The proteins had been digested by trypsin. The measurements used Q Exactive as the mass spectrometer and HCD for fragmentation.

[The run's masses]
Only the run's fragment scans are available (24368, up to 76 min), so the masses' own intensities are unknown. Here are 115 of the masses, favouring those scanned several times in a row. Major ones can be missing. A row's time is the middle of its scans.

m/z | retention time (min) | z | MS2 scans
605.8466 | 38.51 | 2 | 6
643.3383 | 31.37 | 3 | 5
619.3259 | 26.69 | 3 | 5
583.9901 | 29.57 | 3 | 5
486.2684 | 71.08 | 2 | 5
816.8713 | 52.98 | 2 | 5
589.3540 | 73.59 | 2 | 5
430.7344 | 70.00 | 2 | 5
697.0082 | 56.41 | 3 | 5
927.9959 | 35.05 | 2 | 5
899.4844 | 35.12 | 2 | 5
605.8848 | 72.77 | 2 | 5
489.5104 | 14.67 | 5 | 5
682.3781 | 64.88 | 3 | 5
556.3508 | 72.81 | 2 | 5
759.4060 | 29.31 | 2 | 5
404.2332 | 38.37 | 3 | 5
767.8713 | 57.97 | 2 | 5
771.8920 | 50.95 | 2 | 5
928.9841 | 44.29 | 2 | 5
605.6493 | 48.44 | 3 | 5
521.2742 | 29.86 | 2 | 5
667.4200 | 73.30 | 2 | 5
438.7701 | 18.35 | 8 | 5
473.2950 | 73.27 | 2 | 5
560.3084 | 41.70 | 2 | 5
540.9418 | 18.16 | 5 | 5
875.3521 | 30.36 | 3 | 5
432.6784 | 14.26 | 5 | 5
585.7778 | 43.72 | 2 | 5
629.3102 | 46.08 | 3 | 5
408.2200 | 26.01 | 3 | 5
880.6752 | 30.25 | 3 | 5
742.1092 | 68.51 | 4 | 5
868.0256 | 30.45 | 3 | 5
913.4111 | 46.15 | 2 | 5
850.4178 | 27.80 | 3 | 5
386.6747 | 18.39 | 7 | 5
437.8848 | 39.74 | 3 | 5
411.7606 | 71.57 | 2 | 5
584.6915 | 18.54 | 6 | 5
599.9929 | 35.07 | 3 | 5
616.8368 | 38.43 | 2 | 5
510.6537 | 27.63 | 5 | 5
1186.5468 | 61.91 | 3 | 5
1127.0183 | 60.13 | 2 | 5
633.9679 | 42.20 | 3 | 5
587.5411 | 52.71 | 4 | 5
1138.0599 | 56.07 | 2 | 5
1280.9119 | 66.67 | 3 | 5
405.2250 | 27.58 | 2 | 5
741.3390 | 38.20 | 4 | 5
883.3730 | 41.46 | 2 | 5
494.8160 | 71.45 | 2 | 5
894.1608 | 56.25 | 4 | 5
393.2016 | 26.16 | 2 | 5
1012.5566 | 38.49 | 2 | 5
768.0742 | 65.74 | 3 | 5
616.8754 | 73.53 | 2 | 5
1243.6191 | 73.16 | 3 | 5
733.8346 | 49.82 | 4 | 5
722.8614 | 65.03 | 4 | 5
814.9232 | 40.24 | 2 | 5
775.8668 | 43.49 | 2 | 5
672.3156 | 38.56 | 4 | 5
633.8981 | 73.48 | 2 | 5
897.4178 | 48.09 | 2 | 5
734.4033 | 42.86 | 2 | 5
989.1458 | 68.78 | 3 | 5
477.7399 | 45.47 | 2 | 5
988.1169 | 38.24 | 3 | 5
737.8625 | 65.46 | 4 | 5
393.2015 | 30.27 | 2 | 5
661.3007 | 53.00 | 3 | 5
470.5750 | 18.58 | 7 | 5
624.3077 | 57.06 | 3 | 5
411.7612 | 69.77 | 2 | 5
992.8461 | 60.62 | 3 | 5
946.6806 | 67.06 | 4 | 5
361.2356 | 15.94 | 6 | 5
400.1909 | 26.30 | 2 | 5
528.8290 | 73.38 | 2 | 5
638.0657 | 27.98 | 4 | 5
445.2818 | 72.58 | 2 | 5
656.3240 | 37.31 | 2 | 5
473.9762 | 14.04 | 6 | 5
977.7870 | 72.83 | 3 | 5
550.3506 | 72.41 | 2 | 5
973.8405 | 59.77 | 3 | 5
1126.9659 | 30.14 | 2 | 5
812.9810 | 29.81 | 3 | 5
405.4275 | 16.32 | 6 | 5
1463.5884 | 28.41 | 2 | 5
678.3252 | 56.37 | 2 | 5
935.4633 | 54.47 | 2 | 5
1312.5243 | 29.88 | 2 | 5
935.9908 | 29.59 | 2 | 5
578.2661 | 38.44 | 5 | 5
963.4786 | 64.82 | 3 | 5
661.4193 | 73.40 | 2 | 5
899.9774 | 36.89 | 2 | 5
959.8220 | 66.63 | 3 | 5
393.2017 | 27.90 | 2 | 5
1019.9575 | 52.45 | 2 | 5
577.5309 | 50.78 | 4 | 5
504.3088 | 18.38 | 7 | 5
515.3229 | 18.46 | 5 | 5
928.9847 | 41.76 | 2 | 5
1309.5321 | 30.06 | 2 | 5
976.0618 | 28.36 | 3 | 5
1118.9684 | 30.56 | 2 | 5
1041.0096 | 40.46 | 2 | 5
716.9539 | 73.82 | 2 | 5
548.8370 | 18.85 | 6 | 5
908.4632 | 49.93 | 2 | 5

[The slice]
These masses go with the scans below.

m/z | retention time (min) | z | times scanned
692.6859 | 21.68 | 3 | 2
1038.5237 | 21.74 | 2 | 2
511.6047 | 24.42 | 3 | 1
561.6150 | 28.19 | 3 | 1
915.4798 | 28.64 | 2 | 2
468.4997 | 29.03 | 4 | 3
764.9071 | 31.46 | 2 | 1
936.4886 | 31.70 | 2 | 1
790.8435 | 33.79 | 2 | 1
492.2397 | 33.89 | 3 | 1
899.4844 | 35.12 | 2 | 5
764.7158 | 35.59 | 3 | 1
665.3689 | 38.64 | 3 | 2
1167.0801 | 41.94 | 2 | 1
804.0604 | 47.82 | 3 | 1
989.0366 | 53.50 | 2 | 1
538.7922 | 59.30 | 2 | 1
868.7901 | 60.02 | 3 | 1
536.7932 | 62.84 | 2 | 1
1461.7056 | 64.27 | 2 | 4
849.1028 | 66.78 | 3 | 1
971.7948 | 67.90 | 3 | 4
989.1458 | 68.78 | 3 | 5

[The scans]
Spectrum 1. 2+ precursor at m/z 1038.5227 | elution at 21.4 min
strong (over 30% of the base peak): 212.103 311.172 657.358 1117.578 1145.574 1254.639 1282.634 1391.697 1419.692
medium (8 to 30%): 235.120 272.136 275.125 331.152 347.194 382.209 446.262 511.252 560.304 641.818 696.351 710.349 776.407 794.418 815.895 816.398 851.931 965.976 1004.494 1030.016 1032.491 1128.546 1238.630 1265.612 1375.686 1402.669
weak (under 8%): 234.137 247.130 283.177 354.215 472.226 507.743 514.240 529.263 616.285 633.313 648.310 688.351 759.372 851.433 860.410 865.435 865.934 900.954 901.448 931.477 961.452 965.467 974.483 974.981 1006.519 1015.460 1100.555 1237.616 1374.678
Ion assignments:
212.103: internal PN
235.120: internal HP
247.130: internal HH-CO
272.136: b2
275.125: internal HH
311.172: internal PNV
347.194: y3
382.209: internal PNVA
446.262: y4
472.226: b9-H2O(2+)
507.743: b10-H2O(2+)
511.252: internal PNVAE
514.240: b4
560.304: y5
641.818: b12(2+)
657.358: y6
710.349: b13(2+)
776.407: y7-H2O
794.418: y7
815.895: b15(2+)
816.398: b15(2+)+i
860.410: b8
865.435: b16(2+)
865.934: b16(2+)+i
900.954: b17(2+)
931.477: y8
961.452: b9
965.467: b18(2+)
965.976: b18(2+)+i
1004.494: a10
1015.460: b10-NH3
1030.016: prec-NH3(2+)
1032.491: b10
1117.578: a11
1128.546: b11-NH3
1145.574: b11
1254.639: a12
1265.612: b12-NH3
1282.634: b12
1391.697: a13
1402.669: b13-NH3
1419.692: b13
Proposed peptide: RDQNFAGATAIHHPNVAEK
Certainty: high

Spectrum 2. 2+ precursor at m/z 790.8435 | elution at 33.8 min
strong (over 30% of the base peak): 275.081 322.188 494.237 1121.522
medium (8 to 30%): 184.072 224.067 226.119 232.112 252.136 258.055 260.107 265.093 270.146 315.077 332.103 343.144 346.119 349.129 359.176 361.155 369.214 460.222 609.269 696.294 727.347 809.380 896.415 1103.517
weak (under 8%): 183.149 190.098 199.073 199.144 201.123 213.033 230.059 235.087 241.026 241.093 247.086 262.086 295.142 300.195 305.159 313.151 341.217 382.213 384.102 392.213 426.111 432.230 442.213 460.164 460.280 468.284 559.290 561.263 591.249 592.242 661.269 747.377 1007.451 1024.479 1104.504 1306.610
Ion assignments:
201.123: internal SL
226.119: internal QP
247.086: a2
258.055: b2-NH3
275.081: b2
295.142: internal PQS-H2O
305.159: y2-NH3
313.151: internal PQS
315.077: b3-NH3
322.188: y2
332.103: b3
346.119: internal C[Carbamidomethyl]GQ
460.164: b4
494.237: y4
561.263: y10(2+)
591.249: y5-H2O
592.242: y5-NH3
609.269: y5
696.294: y6
809.380: y7
896.415: y8
1007.451: y9-NH3
1024.479: y9
1103.517: y10-H2O
1104.504: y10-NH3
1121.522: y10
1306.610: y12
Proposed peptide: NC[Carbamidomethyl]GQPQSLSN[Deamidated]GDFR
Certainty: high

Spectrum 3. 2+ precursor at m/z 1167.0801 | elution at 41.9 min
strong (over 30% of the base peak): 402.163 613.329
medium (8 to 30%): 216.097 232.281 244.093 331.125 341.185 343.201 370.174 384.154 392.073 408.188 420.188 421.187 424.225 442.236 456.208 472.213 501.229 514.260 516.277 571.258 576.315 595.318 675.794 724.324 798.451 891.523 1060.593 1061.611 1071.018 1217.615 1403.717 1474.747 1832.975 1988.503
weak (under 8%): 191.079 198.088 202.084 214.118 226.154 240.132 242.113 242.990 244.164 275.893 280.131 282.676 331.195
Ion assignments:
198.088: internal SQ-H2O
216.097: internal SQ
226.154: y2-H2O
244.093: internal QD
244.164: y2
331.125: internal SQD
331.195: y3
370.174: internal PGQS
384.154: b4-H2O
402.163: b4
420.188: internal YQQ
421.187: internal AWY
442.236: y4-NH3
501.229: b5
516.277: y5
595.318: y6-H2O
613.329: y6
798.451: y7
1217.615: y10
1403.717: y11
1474.747: y12
Proposed peptide: ASQDVSTAVAWYQQK[Carbamidomethyl]PGQSPK
Certainty: fairly high

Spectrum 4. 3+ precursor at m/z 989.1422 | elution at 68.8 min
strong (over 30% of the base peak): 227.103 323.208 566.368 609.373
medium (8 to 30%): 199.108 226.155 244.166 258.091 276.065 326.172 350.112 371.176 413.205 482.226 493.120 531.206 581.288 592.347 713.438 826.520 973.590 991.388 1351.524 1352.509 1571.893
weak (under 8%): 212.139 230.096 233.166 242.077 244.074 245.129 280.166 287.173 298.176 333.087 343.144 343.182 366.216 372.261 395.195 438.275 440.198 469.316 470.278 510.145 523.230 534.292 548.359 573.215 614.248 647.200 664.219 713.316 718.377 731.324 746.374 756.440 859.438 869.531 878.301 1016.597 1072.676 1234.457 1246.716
Ion assignments: none made
Proposed peptide: not identified

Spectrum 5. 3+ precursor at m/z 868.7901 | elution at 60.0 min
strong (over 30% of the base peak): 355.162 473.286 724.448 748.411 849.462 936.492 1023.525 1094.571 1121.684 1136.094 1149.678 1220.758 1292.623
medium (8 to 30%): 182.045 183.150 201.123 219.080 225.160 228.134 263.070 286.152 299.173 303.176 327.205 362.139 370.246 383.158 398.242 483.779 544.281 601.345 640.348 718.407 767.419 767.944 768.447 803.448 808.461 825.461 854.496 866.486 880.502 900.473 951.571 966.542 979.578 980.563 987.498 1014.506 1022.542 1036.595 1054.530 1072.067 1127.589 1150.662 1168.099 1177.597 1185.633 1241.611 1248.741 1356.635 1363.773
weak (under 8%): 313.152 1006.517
Ion assignments:
219.080: internal M[Oxidation]A
228.134: internal VGA
263.070: internal DM[Oxidation]
286.152: y2-NH3
299.173: internal QGI
303.176: y2
313.152: internal PTGG
327.205: b4
362.139: internal VDM[Oxidation]
370.246: a5
398.242: b5
473.286: y4
601.345: y5
724.448: b8
748.411: y6
849.462: y7
936.492: y8
951.571: a11
979.578: b11
1022.542: y20-CH4SO(2+)
1023.525: y9
1036.595: b12
1054.530: y20(2+)
1094.571: y10
1121.684: a13
1136.094: y23-CH4SO(2+)
1149.678: b13
1168.099: y23(2+)
1177.597: y11-CH4SO
1220.758: a14
1241.611: y11
1248.741: b14
1292.623: y12-CH4SO
1356.635: y12
1363.773: b15
Proposed peptide: GLVGAVARPTGGIVDM[Oxidation]ASSTFQGIQR
Certainty: high

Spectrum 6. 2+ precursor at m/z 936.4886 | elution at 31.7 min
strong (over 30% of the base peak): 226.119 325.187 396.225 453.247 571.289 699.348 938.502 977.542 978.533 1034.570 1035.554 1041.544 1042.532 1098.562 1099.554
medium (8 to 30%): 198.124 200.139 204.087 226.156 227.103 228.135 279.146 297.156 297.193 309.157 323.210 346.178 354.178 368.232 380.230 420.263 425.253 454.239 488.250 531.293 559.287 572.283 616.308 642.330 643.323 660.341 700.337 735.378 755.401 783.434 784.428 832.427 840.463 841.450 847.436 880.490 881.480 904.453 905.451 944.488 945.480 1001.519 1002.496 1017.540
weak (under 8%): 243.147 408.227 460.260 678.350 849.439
Ion assignments:
200.139: y2-H2O
279.146: b3-H2O
297.156: b3
368.232: a4
396.225: b4
531.293: a5
559.287: b5
642.330: b6-H2O
660.341: b6
755.401: b7-H2O
841.450: y7-CH4SO
905.451: y7
938.502: y8-CH4SO
1002.496: y8
1035.554: y9-CH4SO
1099.554: y9
Proposed peptide: APQVYTIPPPK[Carboxymethyl]EQM[Oxidation]AK
Certainty: very low

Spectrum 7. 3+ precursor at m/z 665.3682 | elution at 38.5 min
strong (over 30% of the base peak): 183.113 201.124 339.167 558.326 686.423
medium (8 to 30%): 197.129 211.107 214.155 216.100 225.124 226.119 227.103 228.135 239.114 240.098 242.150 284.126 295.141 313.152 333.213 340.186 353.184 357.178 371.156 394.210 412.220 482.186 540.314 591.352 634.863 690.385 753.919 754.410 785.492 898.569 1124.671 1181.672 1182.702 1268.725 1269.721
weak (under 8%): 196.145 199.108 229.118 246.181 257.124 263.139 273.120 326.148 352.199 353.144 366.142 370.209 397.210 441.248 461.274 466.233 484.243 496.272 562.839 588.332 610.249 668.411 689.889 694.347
Ion assignments:
199.108: internal PE-CO
201.124: a2
211.107: b2-H2O
214.155: internal QL-CO
216.100: internal QS
226.119: internal PGA
227.103: internal PE
228.135: internal VQ
229.118: b2
242.150: internal QL
246.181: y2
257.124: internal QQ
273.120: internal QSG
284.126: internal GPE
313.152: internal PGAS
333.213: y3
339.167: b3-H2O
340.186: internal PEL
357.178: b3
370.209: internal QLQ
371.156: internal SGPE
397.210: internal GPEL
412.220: internal PGASV
461.274: y5
540.314: y6-H2O
558.326: y6
562.839: y11(2+)
591.352: y12(2+)
634.863: y13(2+)
668.411: y7-H2O
686.423: y7
689.889: y14-H2O(2+)
690.385: y14-NH3(2+)
753.919: y15-H2O(2+)
754.410: y15-NH3(2+)
785.492: y8
898.569: y9
1124.671: y11
1268.725: y13
1269.721: y13+i
Proposed peptide: EVQLQQSGPELVKPGASVK
Certainty: high

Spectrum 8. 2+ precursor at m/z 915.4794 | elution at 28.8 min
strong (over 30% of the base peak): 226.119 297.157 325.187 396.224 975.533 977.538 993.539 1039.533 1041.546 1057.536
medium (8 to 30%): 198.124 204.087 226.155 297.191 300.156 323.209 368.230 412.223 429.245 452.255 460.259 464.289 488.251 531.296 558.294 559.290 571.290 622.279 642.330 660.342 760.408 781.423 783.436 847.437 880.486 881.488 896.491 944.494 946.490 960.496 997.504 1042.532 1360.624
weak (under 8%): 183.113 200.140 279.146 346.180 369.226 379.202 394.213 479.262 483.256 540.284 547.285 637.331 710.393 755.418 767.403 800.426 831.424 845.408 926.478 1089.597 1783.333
Ion assignments:
200.140: y2-H2O
279.146: b3-H2O
297.157: b3
323.209: internal PPK
325.187: internal PQV
368.230: a4
379.202: b4-NH3
396.224: b4
429.245: y4-CH4SO
452.255: internal PPKE
483.256: internal PKEQ
488.251: internal PQVY
531.296: a5
558.294: y5-CH4SO
559.290: b5
622.279: y5
642.330: b6-H2O
660.342: b6
755.418: b7-H2O
767.403: y13(2+)
783.436: y7-CH4SO
831.424: y14(2+)
847.437: y7
880.486: y8-CH4SO
881.488: y8-CH4SO+i
926.478: y8-H2O
944.494: y8
993.539: y9-CH4SO
1039.533: y9-H2O
1057.536: y9
Proposed peptide: APQVYTIP[Oxidation]PPKEQM[Oxidation]AK
Certainty: low
Runners-up: APQVYTIPP[Oxidation]PKEQM[Oxidation]AK (very low)
The doubt is over which residue is modified.

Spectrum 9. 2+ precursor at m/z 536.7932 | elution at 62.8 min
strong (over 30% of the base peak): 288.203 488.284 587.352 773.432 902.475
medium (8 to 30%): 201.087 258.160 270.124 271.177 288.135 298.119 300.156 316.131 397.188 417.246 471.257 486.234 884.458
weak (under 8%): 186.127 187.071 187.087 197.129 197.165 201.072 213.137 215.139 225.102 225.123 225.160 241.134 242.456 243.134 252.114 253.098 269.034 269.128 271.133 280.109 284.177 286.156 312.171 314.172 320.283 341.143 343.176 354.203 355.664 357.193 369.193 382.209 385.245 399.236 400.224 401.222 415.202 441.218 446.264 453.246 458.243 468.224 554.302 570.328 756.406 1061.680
Ion assignments:
201.087: internal AE
215.139: internal LE-CO
225.123: internal LE-H2O
243.134: internal LE
258.160: internal WV-CO
271.177: y2-NH3
286.156: internal WV
288.135: internal EW-CO
288.203: y2
298.119: internal EW-H2O
300.156: b3
314.172: internal AEI
316.131: internal EW
357.193: internal WVA
397.188: internal EWV-H2O
399.236: y3-H2O
400.224: y3-NH3
415.202: internal EWV
417.246: y3
458.243: a4
468.224: b4-H2O
471.257: y4-NH3
486.234: b4
488.284: y4
570.328: y5-NH3
587.352: y5
756.406: y6-NH3
773.432: y6
884.458: y7-H2O
902.475: y7
Proposed peptide: GLEWVAEIR
Certainty: high

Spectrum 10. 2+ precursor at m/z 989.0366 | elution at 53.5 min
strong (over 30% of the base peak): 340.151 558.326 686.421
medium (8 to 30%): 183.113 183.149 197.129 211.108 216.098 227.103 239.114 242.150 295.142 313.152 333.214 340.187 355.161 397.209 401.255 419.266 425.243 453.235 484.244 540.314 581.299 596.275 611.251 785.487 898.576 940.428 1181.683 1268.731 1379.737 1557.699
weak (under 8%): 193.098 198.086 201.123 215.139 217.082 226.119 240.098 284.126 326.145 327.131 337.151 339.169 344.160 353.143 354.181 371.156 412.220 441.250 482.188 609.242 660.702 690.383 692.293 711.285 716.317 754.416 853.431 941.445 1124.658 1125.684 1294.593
Ion assignments:
198.086: internal GAS-H2O
201.123: a2
211.108: b2-H2O
216.098: internal GAS
226.119: internal PGA
227.103: internal PE
240.098: internal QQ[Ammonia-loss]
242.150: internal QL
284.126: internal GPE
313.152: internal PGAS
327.131: internal QQ[Ammonia-loss]S
333.214: y3
339.169: b3-H2O
340.151: b3-NH3
340.187: internal PEL
371.156: internal SGPE
397.209: internal GPEL
412.220: internal PGASV
453.235: b4-NH3
540.314: y6-H2O
558.326: y6
581.299: b5-NH3
686.421: y7
690.383: y14(2+)
754.416: y15(2+)
785.487: y8
898.576: y9
1124.658: y11
1181.683: y12
1268.731: y13
1379.737: y14
Proposed peptide: EVQLQQ[Ammonia-loss]SGPELVKPGASVK
Certainty: low
Runners-up: EVQ[Ammonia-loss]LQQSGPELVKPGASVK (very low); EVQLQ[Ammonia-loss]QSGPELVKPGASVK (very low)
The doubt is over which residue is modified.

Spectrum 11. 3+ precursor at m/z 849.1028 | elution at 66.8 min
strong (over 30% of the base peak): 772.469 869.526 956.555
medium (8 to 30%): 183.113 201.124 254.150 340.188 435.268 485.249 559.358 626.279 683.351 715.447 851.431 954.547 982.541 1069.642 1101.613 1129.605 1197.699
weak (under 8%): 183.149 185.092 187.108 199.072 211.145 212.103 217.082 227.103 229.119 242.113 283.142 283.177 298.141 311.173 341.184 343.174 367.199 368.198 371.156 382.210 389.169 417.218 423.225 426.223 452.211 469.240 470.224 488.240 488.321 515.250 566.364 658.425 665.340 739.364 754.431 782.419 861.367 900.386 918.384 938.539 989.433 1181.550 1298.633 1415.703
Ion assignments:
183.113: b2-H2O
183.149: internal PL-CO
185.092: internal SP
199.072: internal SE-H2O
201.124: b2
211.145: internal PL
212.103: internal PGG
217.082: internal SE
227.103: internal EP
242.113: internal SPG
254.150: b3-H2O
311.173: internal PGGV
340.188: internal EPL
341.184: b4-H2O
382.210: internal PGGVA
389.169: internal TASE
435.268: y9(2+)
469.240: internal PGGVAS
470.224: b5-H2O
488.240: b5
488.321: y4
559.358: y5
658.425: y6
715.447: y7
772.469: y8
851.431: y18-NH3(2+)
869.526: y9
938.539: y10-H2O
956.555: y10
1069.642: y11
1197.699: y13
Proposed peptide: VTASEPLETM[Oxidation]GSEGALSPGGVASLLR
Certainty: fairly high

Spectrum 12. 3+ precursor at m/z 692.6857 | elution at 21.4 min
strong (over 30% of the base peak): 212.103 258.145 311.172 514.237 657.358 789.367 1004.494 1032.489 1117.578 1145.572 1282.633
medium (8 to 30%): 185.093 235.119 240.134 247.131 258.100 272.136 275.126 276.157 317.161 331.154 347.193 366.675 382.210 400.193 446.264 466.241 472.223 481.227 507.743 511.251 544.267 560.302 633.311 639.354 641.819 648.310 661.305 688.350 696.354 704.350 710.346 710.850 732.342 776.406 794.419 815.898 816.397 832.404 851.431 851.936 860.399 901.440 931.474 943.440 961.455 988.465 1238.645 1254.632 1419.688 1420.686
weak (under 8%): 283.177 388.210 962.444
Same neutral mass as scan 1, at another charge and at about the same time. The peaks in common include that scan's b13(2+), b15(2+), y3, y4, y5, y6, y7 and y8.
Ion assignments:
212.103: internal PN
235.119: internal HP
247.131: internal HH-CO
258.145: y2-H2O
272.136: b2
275.126: internal HH
276.157: y2
311.172: internal PNV
331.154: b5(2+)
347.193: y3
366.675: b6(2+)
382.210: internal PNVA
388.210: internal IHH
400.193: b3
446.264: y4
466.241: y8(2+)
472.223: b9-H2O(2+)
481.227: b9(2+)
507.743: b10-H2O(2+)
511.251: internal PNVAE
514.237: b4
560.302: y5
633.311: b12-NH3(2+)
639.354: y6-H2O
641.819: b12(2+)
657.358: y6
661.305: b5
704.350: a6
710.346: b13(2+)
710.850: b13(2+)+i
732.342: b6
776.406: y7-H2O
789.367: b7
794.419: y7
815.898: b15(2+)
816.397: b15(2+)+i
832.404: a8
860.399: b8
931.474: y8
943.440: b9-H2O
961.455: b9
1004.494: a10
1032.489: b10
1117.578: a11
1145.572: b11
1254.632: a12
1282.633: b12
1419.688: b13
1420.686: b13+i
Proposed peptide: RDQNFAGATAIHHPNVAEK
Certainty: high

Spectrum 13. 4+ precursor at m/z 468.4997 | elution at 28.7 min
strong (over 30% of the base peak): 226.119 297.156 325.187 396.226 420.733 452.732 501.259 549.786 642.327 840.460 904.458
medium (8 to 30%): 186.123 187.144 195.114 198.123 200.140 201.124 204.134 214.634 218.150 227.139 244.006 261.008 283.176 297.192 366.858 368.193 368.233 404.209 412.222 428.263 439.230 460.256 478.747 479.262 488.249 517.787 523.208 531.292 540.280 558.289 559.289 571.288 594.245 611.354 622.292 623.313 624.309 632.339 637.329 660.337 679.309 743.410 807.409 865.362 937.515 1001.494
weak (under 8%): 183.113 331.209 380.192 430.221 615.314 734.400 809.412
Ion assignments:
200.140: y2-H2O
201.124: y2-NH3
218.150: y2
297.156: b3
325.187: internal PQV
366.858: y9(3+)
368.233: a4
396.226: b4
404.209: y6(2+)
412.222: internal PK[Carbamidomethyl]E
420.733: y7-CH4SO(2+)
452.732: y7(2+)
488.249: internal PQVY
501.259: y8(2+)
517.787: y9-CH4SO(2+)
531.292: a5
540.280: internal PK[Carbamidomethyl]EQ
549.786: y9(2+)
558.289: y5-CH4SO
559.289: b5
622.292: y5
632.339: a6
637.329: internal PPK[Carbamidomethyl]EQ
642.327: b6-H2O
660.337: b6
743.410: y6-CH4SO
807.409: y6
840.460: y7-CH4SO
904.458: y7
937.515: y8-CH4SO
Proposed peptide: APQVYTIPPPK[Carbamidomethyl]EQM[Oxidation]AK
Certainty: low
Runners-up: APQVYTIPPPKE[Carbamidomethyl]QM[Oxidation]AK (very low)
The doubt is over which residue is modified.

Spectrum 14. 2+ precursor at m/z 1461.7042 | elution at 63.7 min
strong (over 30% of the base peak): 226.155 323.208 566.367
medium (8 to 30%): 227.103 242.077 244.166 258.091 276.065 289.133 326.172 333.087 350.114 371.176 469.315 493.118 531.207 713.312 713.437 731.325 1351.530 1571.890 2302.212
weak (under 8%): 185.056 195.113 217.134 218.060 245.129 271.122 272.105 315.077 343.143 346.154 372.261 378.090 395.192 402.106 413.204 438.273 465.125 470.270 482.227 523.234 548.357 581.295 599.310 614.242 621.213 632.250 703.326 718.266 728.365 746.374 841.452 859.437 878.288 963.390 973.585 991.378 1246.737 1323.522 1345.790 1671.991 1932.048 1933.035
Ion assignments:
195.113: internal PP
217.134: internal FP-CO
218.060: internal C[Carbamidomethyl]G
226.155: y2-H2O
227.103: internal PE
244.166: y2
245.129: internal FP
258.091: internal PC[Carbamidomethyl]
276.065: b2
289.133: internal C[Carbamidomethyl]K
315.077: b3-H2O
323.208: internal PPK
326.172: internal VPE
333.087: b3
346.154: internal GC[Carbamidomethyl]K
371.176: internal PC[Carbamidomethyl]I
372.261: y3
378.090: internal C[Carbamidomethyl]GC[Carbamidomethyl]
413.204: internal PEVS
465.125: a4
469.315: y4
493.118: b4
531.207: internal PC[Carbamidomethyl]IC[Carbamidomethyl]
566.367: y5
621.213: b5
632.250: internal PC[Carbamidomethyl]IC[Carbamidomethyl]T
713.437: y6
718.266: b6
731.325: internal PC[Carbamidomethyl]IC[Carbamidomethyl]TV
963.390: a8
973.585: y8
991.378: b8
1345.790: y12
1351.530: b11
1571.890: y14
1932.048: y17
2302.212: y20
Proposed peptide: DC[Carbamidomethyl]GC[Carbamidomethyl]KPC[Carbamidomethyl]IC[Carbamidomethyl]TVPEVSSVFIFPPKPK
Certainty: high

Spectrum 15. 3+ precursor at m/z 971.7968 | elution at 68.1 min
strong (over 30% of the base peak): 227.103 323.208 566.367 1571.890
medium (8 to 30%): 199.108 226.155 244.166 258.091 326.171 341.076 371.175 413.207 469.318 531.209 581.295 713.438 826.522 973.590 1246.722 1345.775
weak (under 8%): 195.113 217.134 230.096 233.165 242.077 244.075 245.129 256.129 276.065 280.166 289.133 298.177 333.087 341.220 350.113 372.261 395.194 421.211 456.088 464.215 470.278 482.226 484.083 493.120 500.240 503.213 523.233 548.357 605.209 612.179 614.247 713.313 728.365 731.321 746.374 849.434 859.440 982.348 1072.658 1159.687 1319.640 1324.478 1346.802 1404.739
Relative to scan 14, this peptide measures about 9.03 Da lighter. Recurring here: scan 14's y2, y3, y4, y5, y6, y8, y12 and y14. Moved by the same mass: scan 14's b8 to 982.348.
Ion assignments:
195.113: internal PP
199.108: internal PE-CO
217.134: internal FP-CO
226.155: y2-H2O
227.103: internal PE
244.166: y2
245.129: internal FP
276.065: b2
280.166: internal TVP-H2O
289.133: internal C[Carbamidomethyl]K
298.177: internal TVP
323.208: internal PPK
326.171: internal VPE
333.087: b3
372.261: y3
413.207: internal PEVS
421.211: internal SSVF
469.318: y4
470.278: internal FPPK
493.120: b4
500.240: internal PEVSS
566.367: y5
713.438: y6
826.522: y7
973.590: y8
982.348: b8
1072.658: y9
1159.687: y10
1246.722: y11
1324.478: b11-H2O
1345.775: y12
1571.890: y14
Proposed peptide: DC[Carbamidomethyl]GC[Carbamidomethyl]KPC[Trioxidation]IC[Carbamidomethyl]TVPEVSSVFIFPPKPK
Certainty: fairly high

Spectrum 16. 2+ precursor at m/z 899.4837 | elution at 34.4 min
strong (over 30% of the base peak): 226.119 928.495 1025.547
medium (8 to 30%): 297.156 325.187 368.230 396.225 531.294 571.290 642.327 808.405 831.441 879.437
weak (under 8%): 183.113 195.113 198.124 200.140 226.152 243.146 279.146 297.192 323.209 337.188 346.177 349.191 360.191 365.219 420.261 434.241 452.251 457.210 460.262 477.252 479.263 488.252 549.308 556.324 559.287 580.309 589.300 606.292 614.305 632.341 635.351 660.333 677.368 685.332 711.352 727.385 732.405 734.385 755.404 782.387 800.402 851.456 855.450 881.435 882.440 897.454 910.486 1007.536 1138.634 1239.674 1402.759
Ion assignments:
195.113: internal PP
198.124: internal PQ-CO
200.140: y2-H2O
226.119: internal PQ
279.146: b3-H2O
297.156: b3
323.209: internal PPK
325.187: internal PQV
349.191: y3
368.230: a4
396.225: b4
420.261: internal PPPK
452.251: internal PPKE
477.252: y4
488.252: internal PQVY
531.294: a5
549.308: internal PPPKE
559.287: b5
580.309: internal PPKEQ
589.300: internal PQVYT
606.292: y5
632.341: a6
642.327: b6-H2O
660.333: b6
677.368: internal PPPKEQ
685.332: internal PKEQMA
711.352: internal PPKEQM
734.385: y6
755.404: b7-H2O
831.441: y7
855.450: y15-NH3(2+)
910.486: y8-H2O
928.495: y8
1007.536: y9-H2O
1025.547: y9
1138.634: y10
1239.674: y11
1402.759: y12
Proposed peptide: APQVYTIPPPKEQMAK
Certainty: high

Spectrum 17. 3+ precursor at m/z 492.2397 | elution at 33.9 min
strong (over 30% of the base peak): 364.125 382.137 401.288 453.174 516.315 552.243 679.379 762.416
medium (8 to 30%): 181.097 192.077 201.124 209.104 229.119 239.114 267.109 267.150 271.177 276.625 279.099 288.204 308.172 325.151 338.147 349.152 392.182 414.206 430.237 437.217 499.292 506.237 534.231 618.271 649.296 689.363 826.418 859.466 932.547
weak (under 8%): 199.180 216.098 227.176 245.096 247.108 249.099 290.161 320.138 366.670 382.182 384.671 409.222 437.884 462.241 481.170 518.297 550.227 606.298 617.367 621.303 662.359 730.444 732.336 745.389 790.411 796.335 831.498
Ion assignments:
199.180: internal II-CO
201.124: internal DI-CO
209.104: internal AH
227.176: internal II
229.119: internal DI
239.114: internal HE-CO
245.096: internal PM[Oxidation]
249.099: internal HE-H2O
267.109: internal HE
271.177: y2-NH3
276.625: b5(2+)
279.099: internal YD
288.204: y2
290.161: b3-H2O
308.172: b3
320.138: internal AHE-H2O
325.151: b6(2+)
338.147: internal AHE
364.125: internal HED-H2O
382.137: internal HED
392.182: internal YDI
401.288: y3
409.222: a4
430.237: y7-CH4SO(2+)
437.217: b4
453.174: internal AHED
462.241: y7(2+)
499.292: y4-NH3
516.315: y4
534.231: b5-H2O
552.243: b5
621.303: a6
649.296: b6
662.359: y5-NH3
679.379: y5
732.336: b7-CH4SO
762.416: y6-CH4SO
796.335: b7
826.418: y6
859.466: y7-CH4SO
Proposed peptide: VAHEDPM[Oxidation]YDIIR
Certainty: high

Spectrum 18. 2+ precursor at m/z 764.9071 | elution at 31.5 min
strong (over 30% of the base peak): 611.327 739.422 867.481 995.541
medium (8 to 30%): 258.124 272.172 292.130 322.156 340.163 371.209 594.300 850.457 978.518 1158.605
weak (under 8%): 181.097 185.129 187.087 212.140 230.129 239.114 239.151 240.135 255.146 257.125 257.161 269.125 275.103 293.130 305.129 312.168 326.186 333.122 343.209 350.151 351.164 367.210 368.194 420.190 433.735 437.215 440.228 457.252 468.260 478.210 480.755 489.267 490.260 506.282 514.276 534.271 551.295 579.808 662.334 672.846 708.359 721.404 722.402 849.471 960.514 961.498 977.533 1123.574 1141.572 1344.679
Ion assignments:
185.129: b2
230.129: internal AW-CO
255.146: y2-NH3
257.125: internal QQ
257.161: internal QK
258.124: internal AW
269.125: internal PGN
272.172: y2
292.130: internal YQ
322.156: internal WY-CO
326.186: y3-NH3
340.163: internal PGNA
343.209: y3
350.151: internal WY
371.209: b3
420.190: internal YQQ
437.215: internal PGNAP
440.228: y4-NH3
457.252: y4
478.210: internal WYQ
514.276: y5
534.271: b4
579.808: y10(2+)
594.300: y6-NH3
611.327: y6
662.334: b5
672.846: y11(2+)
708.359: y12(2+)
722.402: y7-NH3
739.422: y7
850.457: y8-NH3
867.481: y8
978.518: y9-NH3
995.541: y9
1141.572: y10-NH3
1158.605: y10
1344.679: y11
Proposed peptide: LAWYQQKPGNAPR
Certainty: high

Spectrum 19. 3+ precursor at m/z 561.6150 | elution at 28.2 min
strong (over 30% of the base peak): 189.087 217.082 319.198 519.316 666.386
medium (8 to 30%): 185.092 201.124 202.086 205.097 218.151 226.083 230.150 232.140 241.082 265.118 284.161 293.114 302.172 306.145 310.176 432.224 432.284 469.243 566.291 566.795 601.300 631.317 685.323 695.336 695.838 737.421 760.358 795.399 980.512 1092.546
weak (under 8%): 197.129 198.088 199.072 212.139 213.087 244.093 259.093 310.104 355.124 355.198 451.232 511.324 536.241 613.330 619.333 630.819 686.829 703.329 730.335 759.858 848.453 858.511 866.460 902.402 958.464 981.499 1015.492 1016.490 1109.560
Ion assignments:
189.087: a2
199.072: b2-H2O
201.124: y2-NH3
212.139: internal TK-H2O
217.082: b2
218.151: y2
226.083: internal NE-H2O
230.150: internal TK
241.082: internal EE-H2O
244.093: internal NE
259.093: internal EE
302.172: y3-NH3
306.145: internal AFS
319.198: y3
432.284: y4
519.316: y5
666.386: y6
685.323: b6-H2O
703.329: b6
737.421: y7
759.858: b14-H2O(2+)
760.358: b14-NH3(2+)
848.453: y8-H2O
866.460: y8
980.512: y9
Proposed peptide: SEETKQNEAFSLTAK
Certainty: high

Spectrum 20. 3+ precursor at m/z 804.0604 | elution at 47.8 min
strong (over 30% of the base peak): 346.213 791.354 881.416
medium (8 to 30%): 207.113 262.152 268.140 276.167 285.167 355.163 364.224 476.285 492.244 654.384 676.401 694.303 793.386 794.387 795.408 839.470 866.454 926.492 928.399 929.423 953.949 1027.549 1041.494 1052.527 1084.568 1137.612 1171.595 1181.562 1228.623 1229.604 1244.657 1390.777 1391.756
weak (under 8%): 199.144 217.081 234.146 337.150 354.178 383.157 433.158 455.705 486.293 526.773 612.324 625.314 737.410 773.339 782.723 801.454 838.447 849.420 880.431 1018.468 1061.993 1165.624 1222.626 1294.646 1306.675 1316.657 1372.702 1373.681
Ion assignments:
268.140: b2-NH3
276.167: y2
285.167: b2
433.158: internal DSET
455.705: y8-H2O(2+)
492.244: y4
526.773: b9(2+)
694.303: y6
737.410: b7
773.339: y7-H2O
782.723: prec-CH4SO(3+)
791.354: y7
849.420: b8-NH3
866.454: b8
928.399: y8
1041.494: y9
1052.527: b9
1165.624: b10
1181.562: y11-CH4SO
1222.626: b11
1294.646: y12-CH4SO
Proposed peptide: QRPGQGLEWIGM[Oxidation]IHPSDSETR
Certainty: high

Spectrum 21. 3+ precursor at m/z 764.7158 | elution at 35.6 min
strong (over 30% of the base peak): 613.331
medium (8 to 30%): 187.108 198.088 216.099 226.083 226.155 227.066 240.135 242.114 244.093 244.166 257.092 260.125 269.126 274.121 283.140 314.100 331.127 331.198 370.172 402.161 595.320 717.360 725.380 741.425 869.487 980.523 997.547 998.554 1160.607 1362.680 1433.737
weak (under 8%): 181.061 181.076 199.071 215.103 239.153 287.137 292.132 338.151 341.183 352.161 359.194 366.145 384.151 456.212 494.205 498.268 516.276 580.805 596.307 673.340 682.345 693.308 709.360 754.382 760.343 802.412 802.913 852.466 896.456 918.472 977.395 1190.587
Against scan 3, this peptide measures about 41.02 Da lighter. Shared peaks include that scan's b4, y2, y3, y5 and y6. Shifted by that mass: that scan's y11 to 1362.680, y12 to 1433.737.
Ion assignments:
187.108: internal VS
198.088: internal SQ-H2O
215.103: internal DV
216.099: internal SQ
226.155: y2-H2O
242.114: internal STA-H2O
244.093: internal QD
244.166: y2
260.125: internal STA
269.126: b3-H2O
274.121: internal AW[Oxidation]
283.140: internal PGQ
287.137: b3
292.132: internal YQ
331.127: internal SQD
331.198: y3
338.151: internal W[Oxidation]Y-CO
359.194: internal VSTA
366.145: internal W[Oxidation]Y
370.172: internal PGQS
384.151: b4-H2O
402.161: b4
494.205: internal W[Oxidation]YQ
498.268: y5-H2O
516.276: y5
580.805: y10(2+)
595.320: y6-H2O
596.307: y6-NH3
613.331: y6
673.340: y11-NH3(2+)
717.360: y12(2+)
741.425: y7
760.343: b8
802.412: y14(2+)
802.913: y14(2+)+i
852.466: y8-NH3
869.487: y8
896.456: y16(2+)
980.523: y9-NH3
997.547: y9
998.554: y9+i
1160.607: y10
1362.680: y11
1433.737: y12
Proposed peptide: ASQDVSTAVAW[Oxidation]YQQKPGQSPK
Certainty: fairly high

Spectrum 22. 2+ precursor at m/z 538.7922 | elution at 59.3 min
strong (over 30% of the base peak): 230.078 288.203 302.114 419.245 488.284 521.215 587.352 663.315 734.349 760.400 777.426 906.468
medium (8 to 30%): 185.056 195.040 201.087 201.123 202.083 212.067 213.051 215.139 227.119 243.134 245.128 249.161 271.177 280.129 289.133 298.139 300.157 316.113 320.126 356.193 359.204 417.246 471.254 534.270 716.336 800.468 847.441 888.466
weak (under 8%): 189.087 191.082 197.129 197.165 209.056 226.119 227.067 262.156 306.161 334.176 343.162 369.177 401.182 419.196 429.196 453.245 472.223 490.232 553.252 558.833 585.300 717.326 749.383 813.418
Against scan 9, the neutral mass is about 4.00 Da heavier. Shared peaks include that scan's b3, y2, y3, y4 and y5. Moved by the same mass: scan 9's b4 to 490.232, y6 to 777.426, y7 to 906.468.
Ion assignments:
201.087: internal AE
215.139: internal LE-CO
243.134: internal LE
271.177: y2-NH3
288.203: y2
300.157: b3
302.114: internal EW[Trp->Kynurenin]-H2O
320.126: internal EW[Trp->Kynurenin]
401.182: internal EW[Trp->Kynurenin]V-H2O
417.246: y3
419.196: internal EW[Trp->Kynurenin]V
471.254: y4-NH3
472.223: b4-H2O
488.284: y4
490.232: b4
587.352: y5
760.400: y6-NH3
777.426: y6
888.466: y7-H2O
906.468: y7
Proposed peptide: GLEW[Trp->Kynurenin]VAEIR
Certainty: fairly high

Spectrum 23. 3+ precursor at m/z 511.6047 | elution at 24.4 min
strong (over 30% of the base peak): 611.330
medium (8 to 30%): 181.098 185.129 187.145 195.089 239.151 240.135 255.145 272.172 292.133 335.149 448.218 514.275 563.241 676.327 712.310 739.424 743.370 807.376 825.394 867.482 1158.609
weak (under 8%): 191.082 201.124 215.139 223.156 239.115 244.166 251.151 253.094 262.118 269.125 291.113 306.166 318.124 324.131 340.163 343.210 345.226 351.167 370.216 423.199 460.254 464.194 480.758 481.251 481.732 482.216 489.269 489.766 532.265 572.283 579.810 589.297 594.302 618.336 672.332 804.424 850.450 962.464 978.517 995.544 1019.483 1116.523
Compared with scan 18, the neutral mass is about 3.99 Da heavier. The peaks in common include scan 18's y3, y5, y6, y7, y8, y9, y10 and y10(2+).
Ion assignments:
185.129: b2
255.145: y2-NH3
262.118: internal AW[Trp->Kynurenin]
269.125: internal PGN
272.172: y2
292.133: internal YQ
306.166: y6(2+)
340.163: internal PGNA
343.210: y3
370.216: y7(2+)
489.766: y9-NH3(2+)
514.275: y5
579.810: y10(2+)
594.302: y6-NH3
611.330: y6
739.424: y7
850.450: y8-NH3
867.482: y8
978.517: y9-NH3
995.544: y9
1158.609: y10
Proposed peptide: LAW[Trp->Kynurenin]YQQKPGNAPR
Certainty: fairly high

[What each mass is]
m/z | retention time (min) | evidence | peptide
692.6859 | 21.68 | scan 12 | RDQNFAGATAIHHPNVAEK
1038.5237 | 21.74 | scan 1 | RDQNFAGATAIHHPNVAEK
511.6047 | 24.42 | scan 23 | LAW[Trp->Kynurenin]YQQKPGNAPR
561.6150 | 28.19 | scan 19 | SEETKQNEAFSLTAK
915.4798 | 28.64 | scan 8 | APQVYTIP[Oxidation]PPKEQM[Oxidation]AK (uncertain)
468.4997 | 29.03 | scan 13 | APQVYTIPPPK[Carbamidomethyl]EQM[Oxidation]AK (only a guess)
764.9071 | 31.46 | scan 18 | LAWYQQKPGNAPR
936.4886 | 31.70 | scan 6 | APQVYTIPPPK[Carboxymethyl]EQM[Oxidation]AK (only a guess)
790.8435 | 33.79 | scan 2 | NC[Carbamidomethyl]GQPQSLSN[Deamidated]GDFR
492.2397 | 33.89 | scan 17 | VAHEDPM[Oxidation]YDIIR
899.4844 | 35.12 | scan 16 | APQVYTIPPPKEQMAK
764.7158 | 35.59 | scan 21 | ASQDVSTAVAW[Oxidation]YQQKPGQSPK
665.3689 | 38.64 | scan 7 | EVQLQQSGPELVKPGASVK
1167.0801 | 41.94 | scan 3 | ASQDVSTAVAWYQQK[Carbamidomethyl]PGQSPK
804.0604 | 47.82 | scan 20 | QRPGQGLEWIGM[Oxidation]IHPSDSETR
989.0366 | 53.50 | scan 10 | EVQLQQ[Ammonia-loss]SGPELVKPGASVK (only a guess)
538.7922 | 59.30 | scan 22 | GLEW[Trp->Kynurenin]VAEIR
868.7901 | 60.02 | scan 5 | GLVGAVARPTGGIVDM[Oxidation]ASSTFQGIQR
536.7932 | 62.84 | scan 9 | GLEWVAEIR
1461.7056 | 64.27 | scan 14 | DC[Carbamidomethyl]GC[Carbamidomethyl]KPC[Carbamidomethyl]IC[Carbamidomethyl]TVPEVSSVFIFPPKPK
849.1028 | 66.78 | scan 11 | VTASEPLETM[Oxidation]GSEGALSPGGVASLLR
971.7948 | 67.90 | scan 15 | DC[Carbamidomethyl]GC[Carbamidomethyl]KPC[Trioxidation]IC[Carbamidomethyl]TVPEVSSVFIFPPKPK
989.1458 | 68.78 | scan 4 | unknown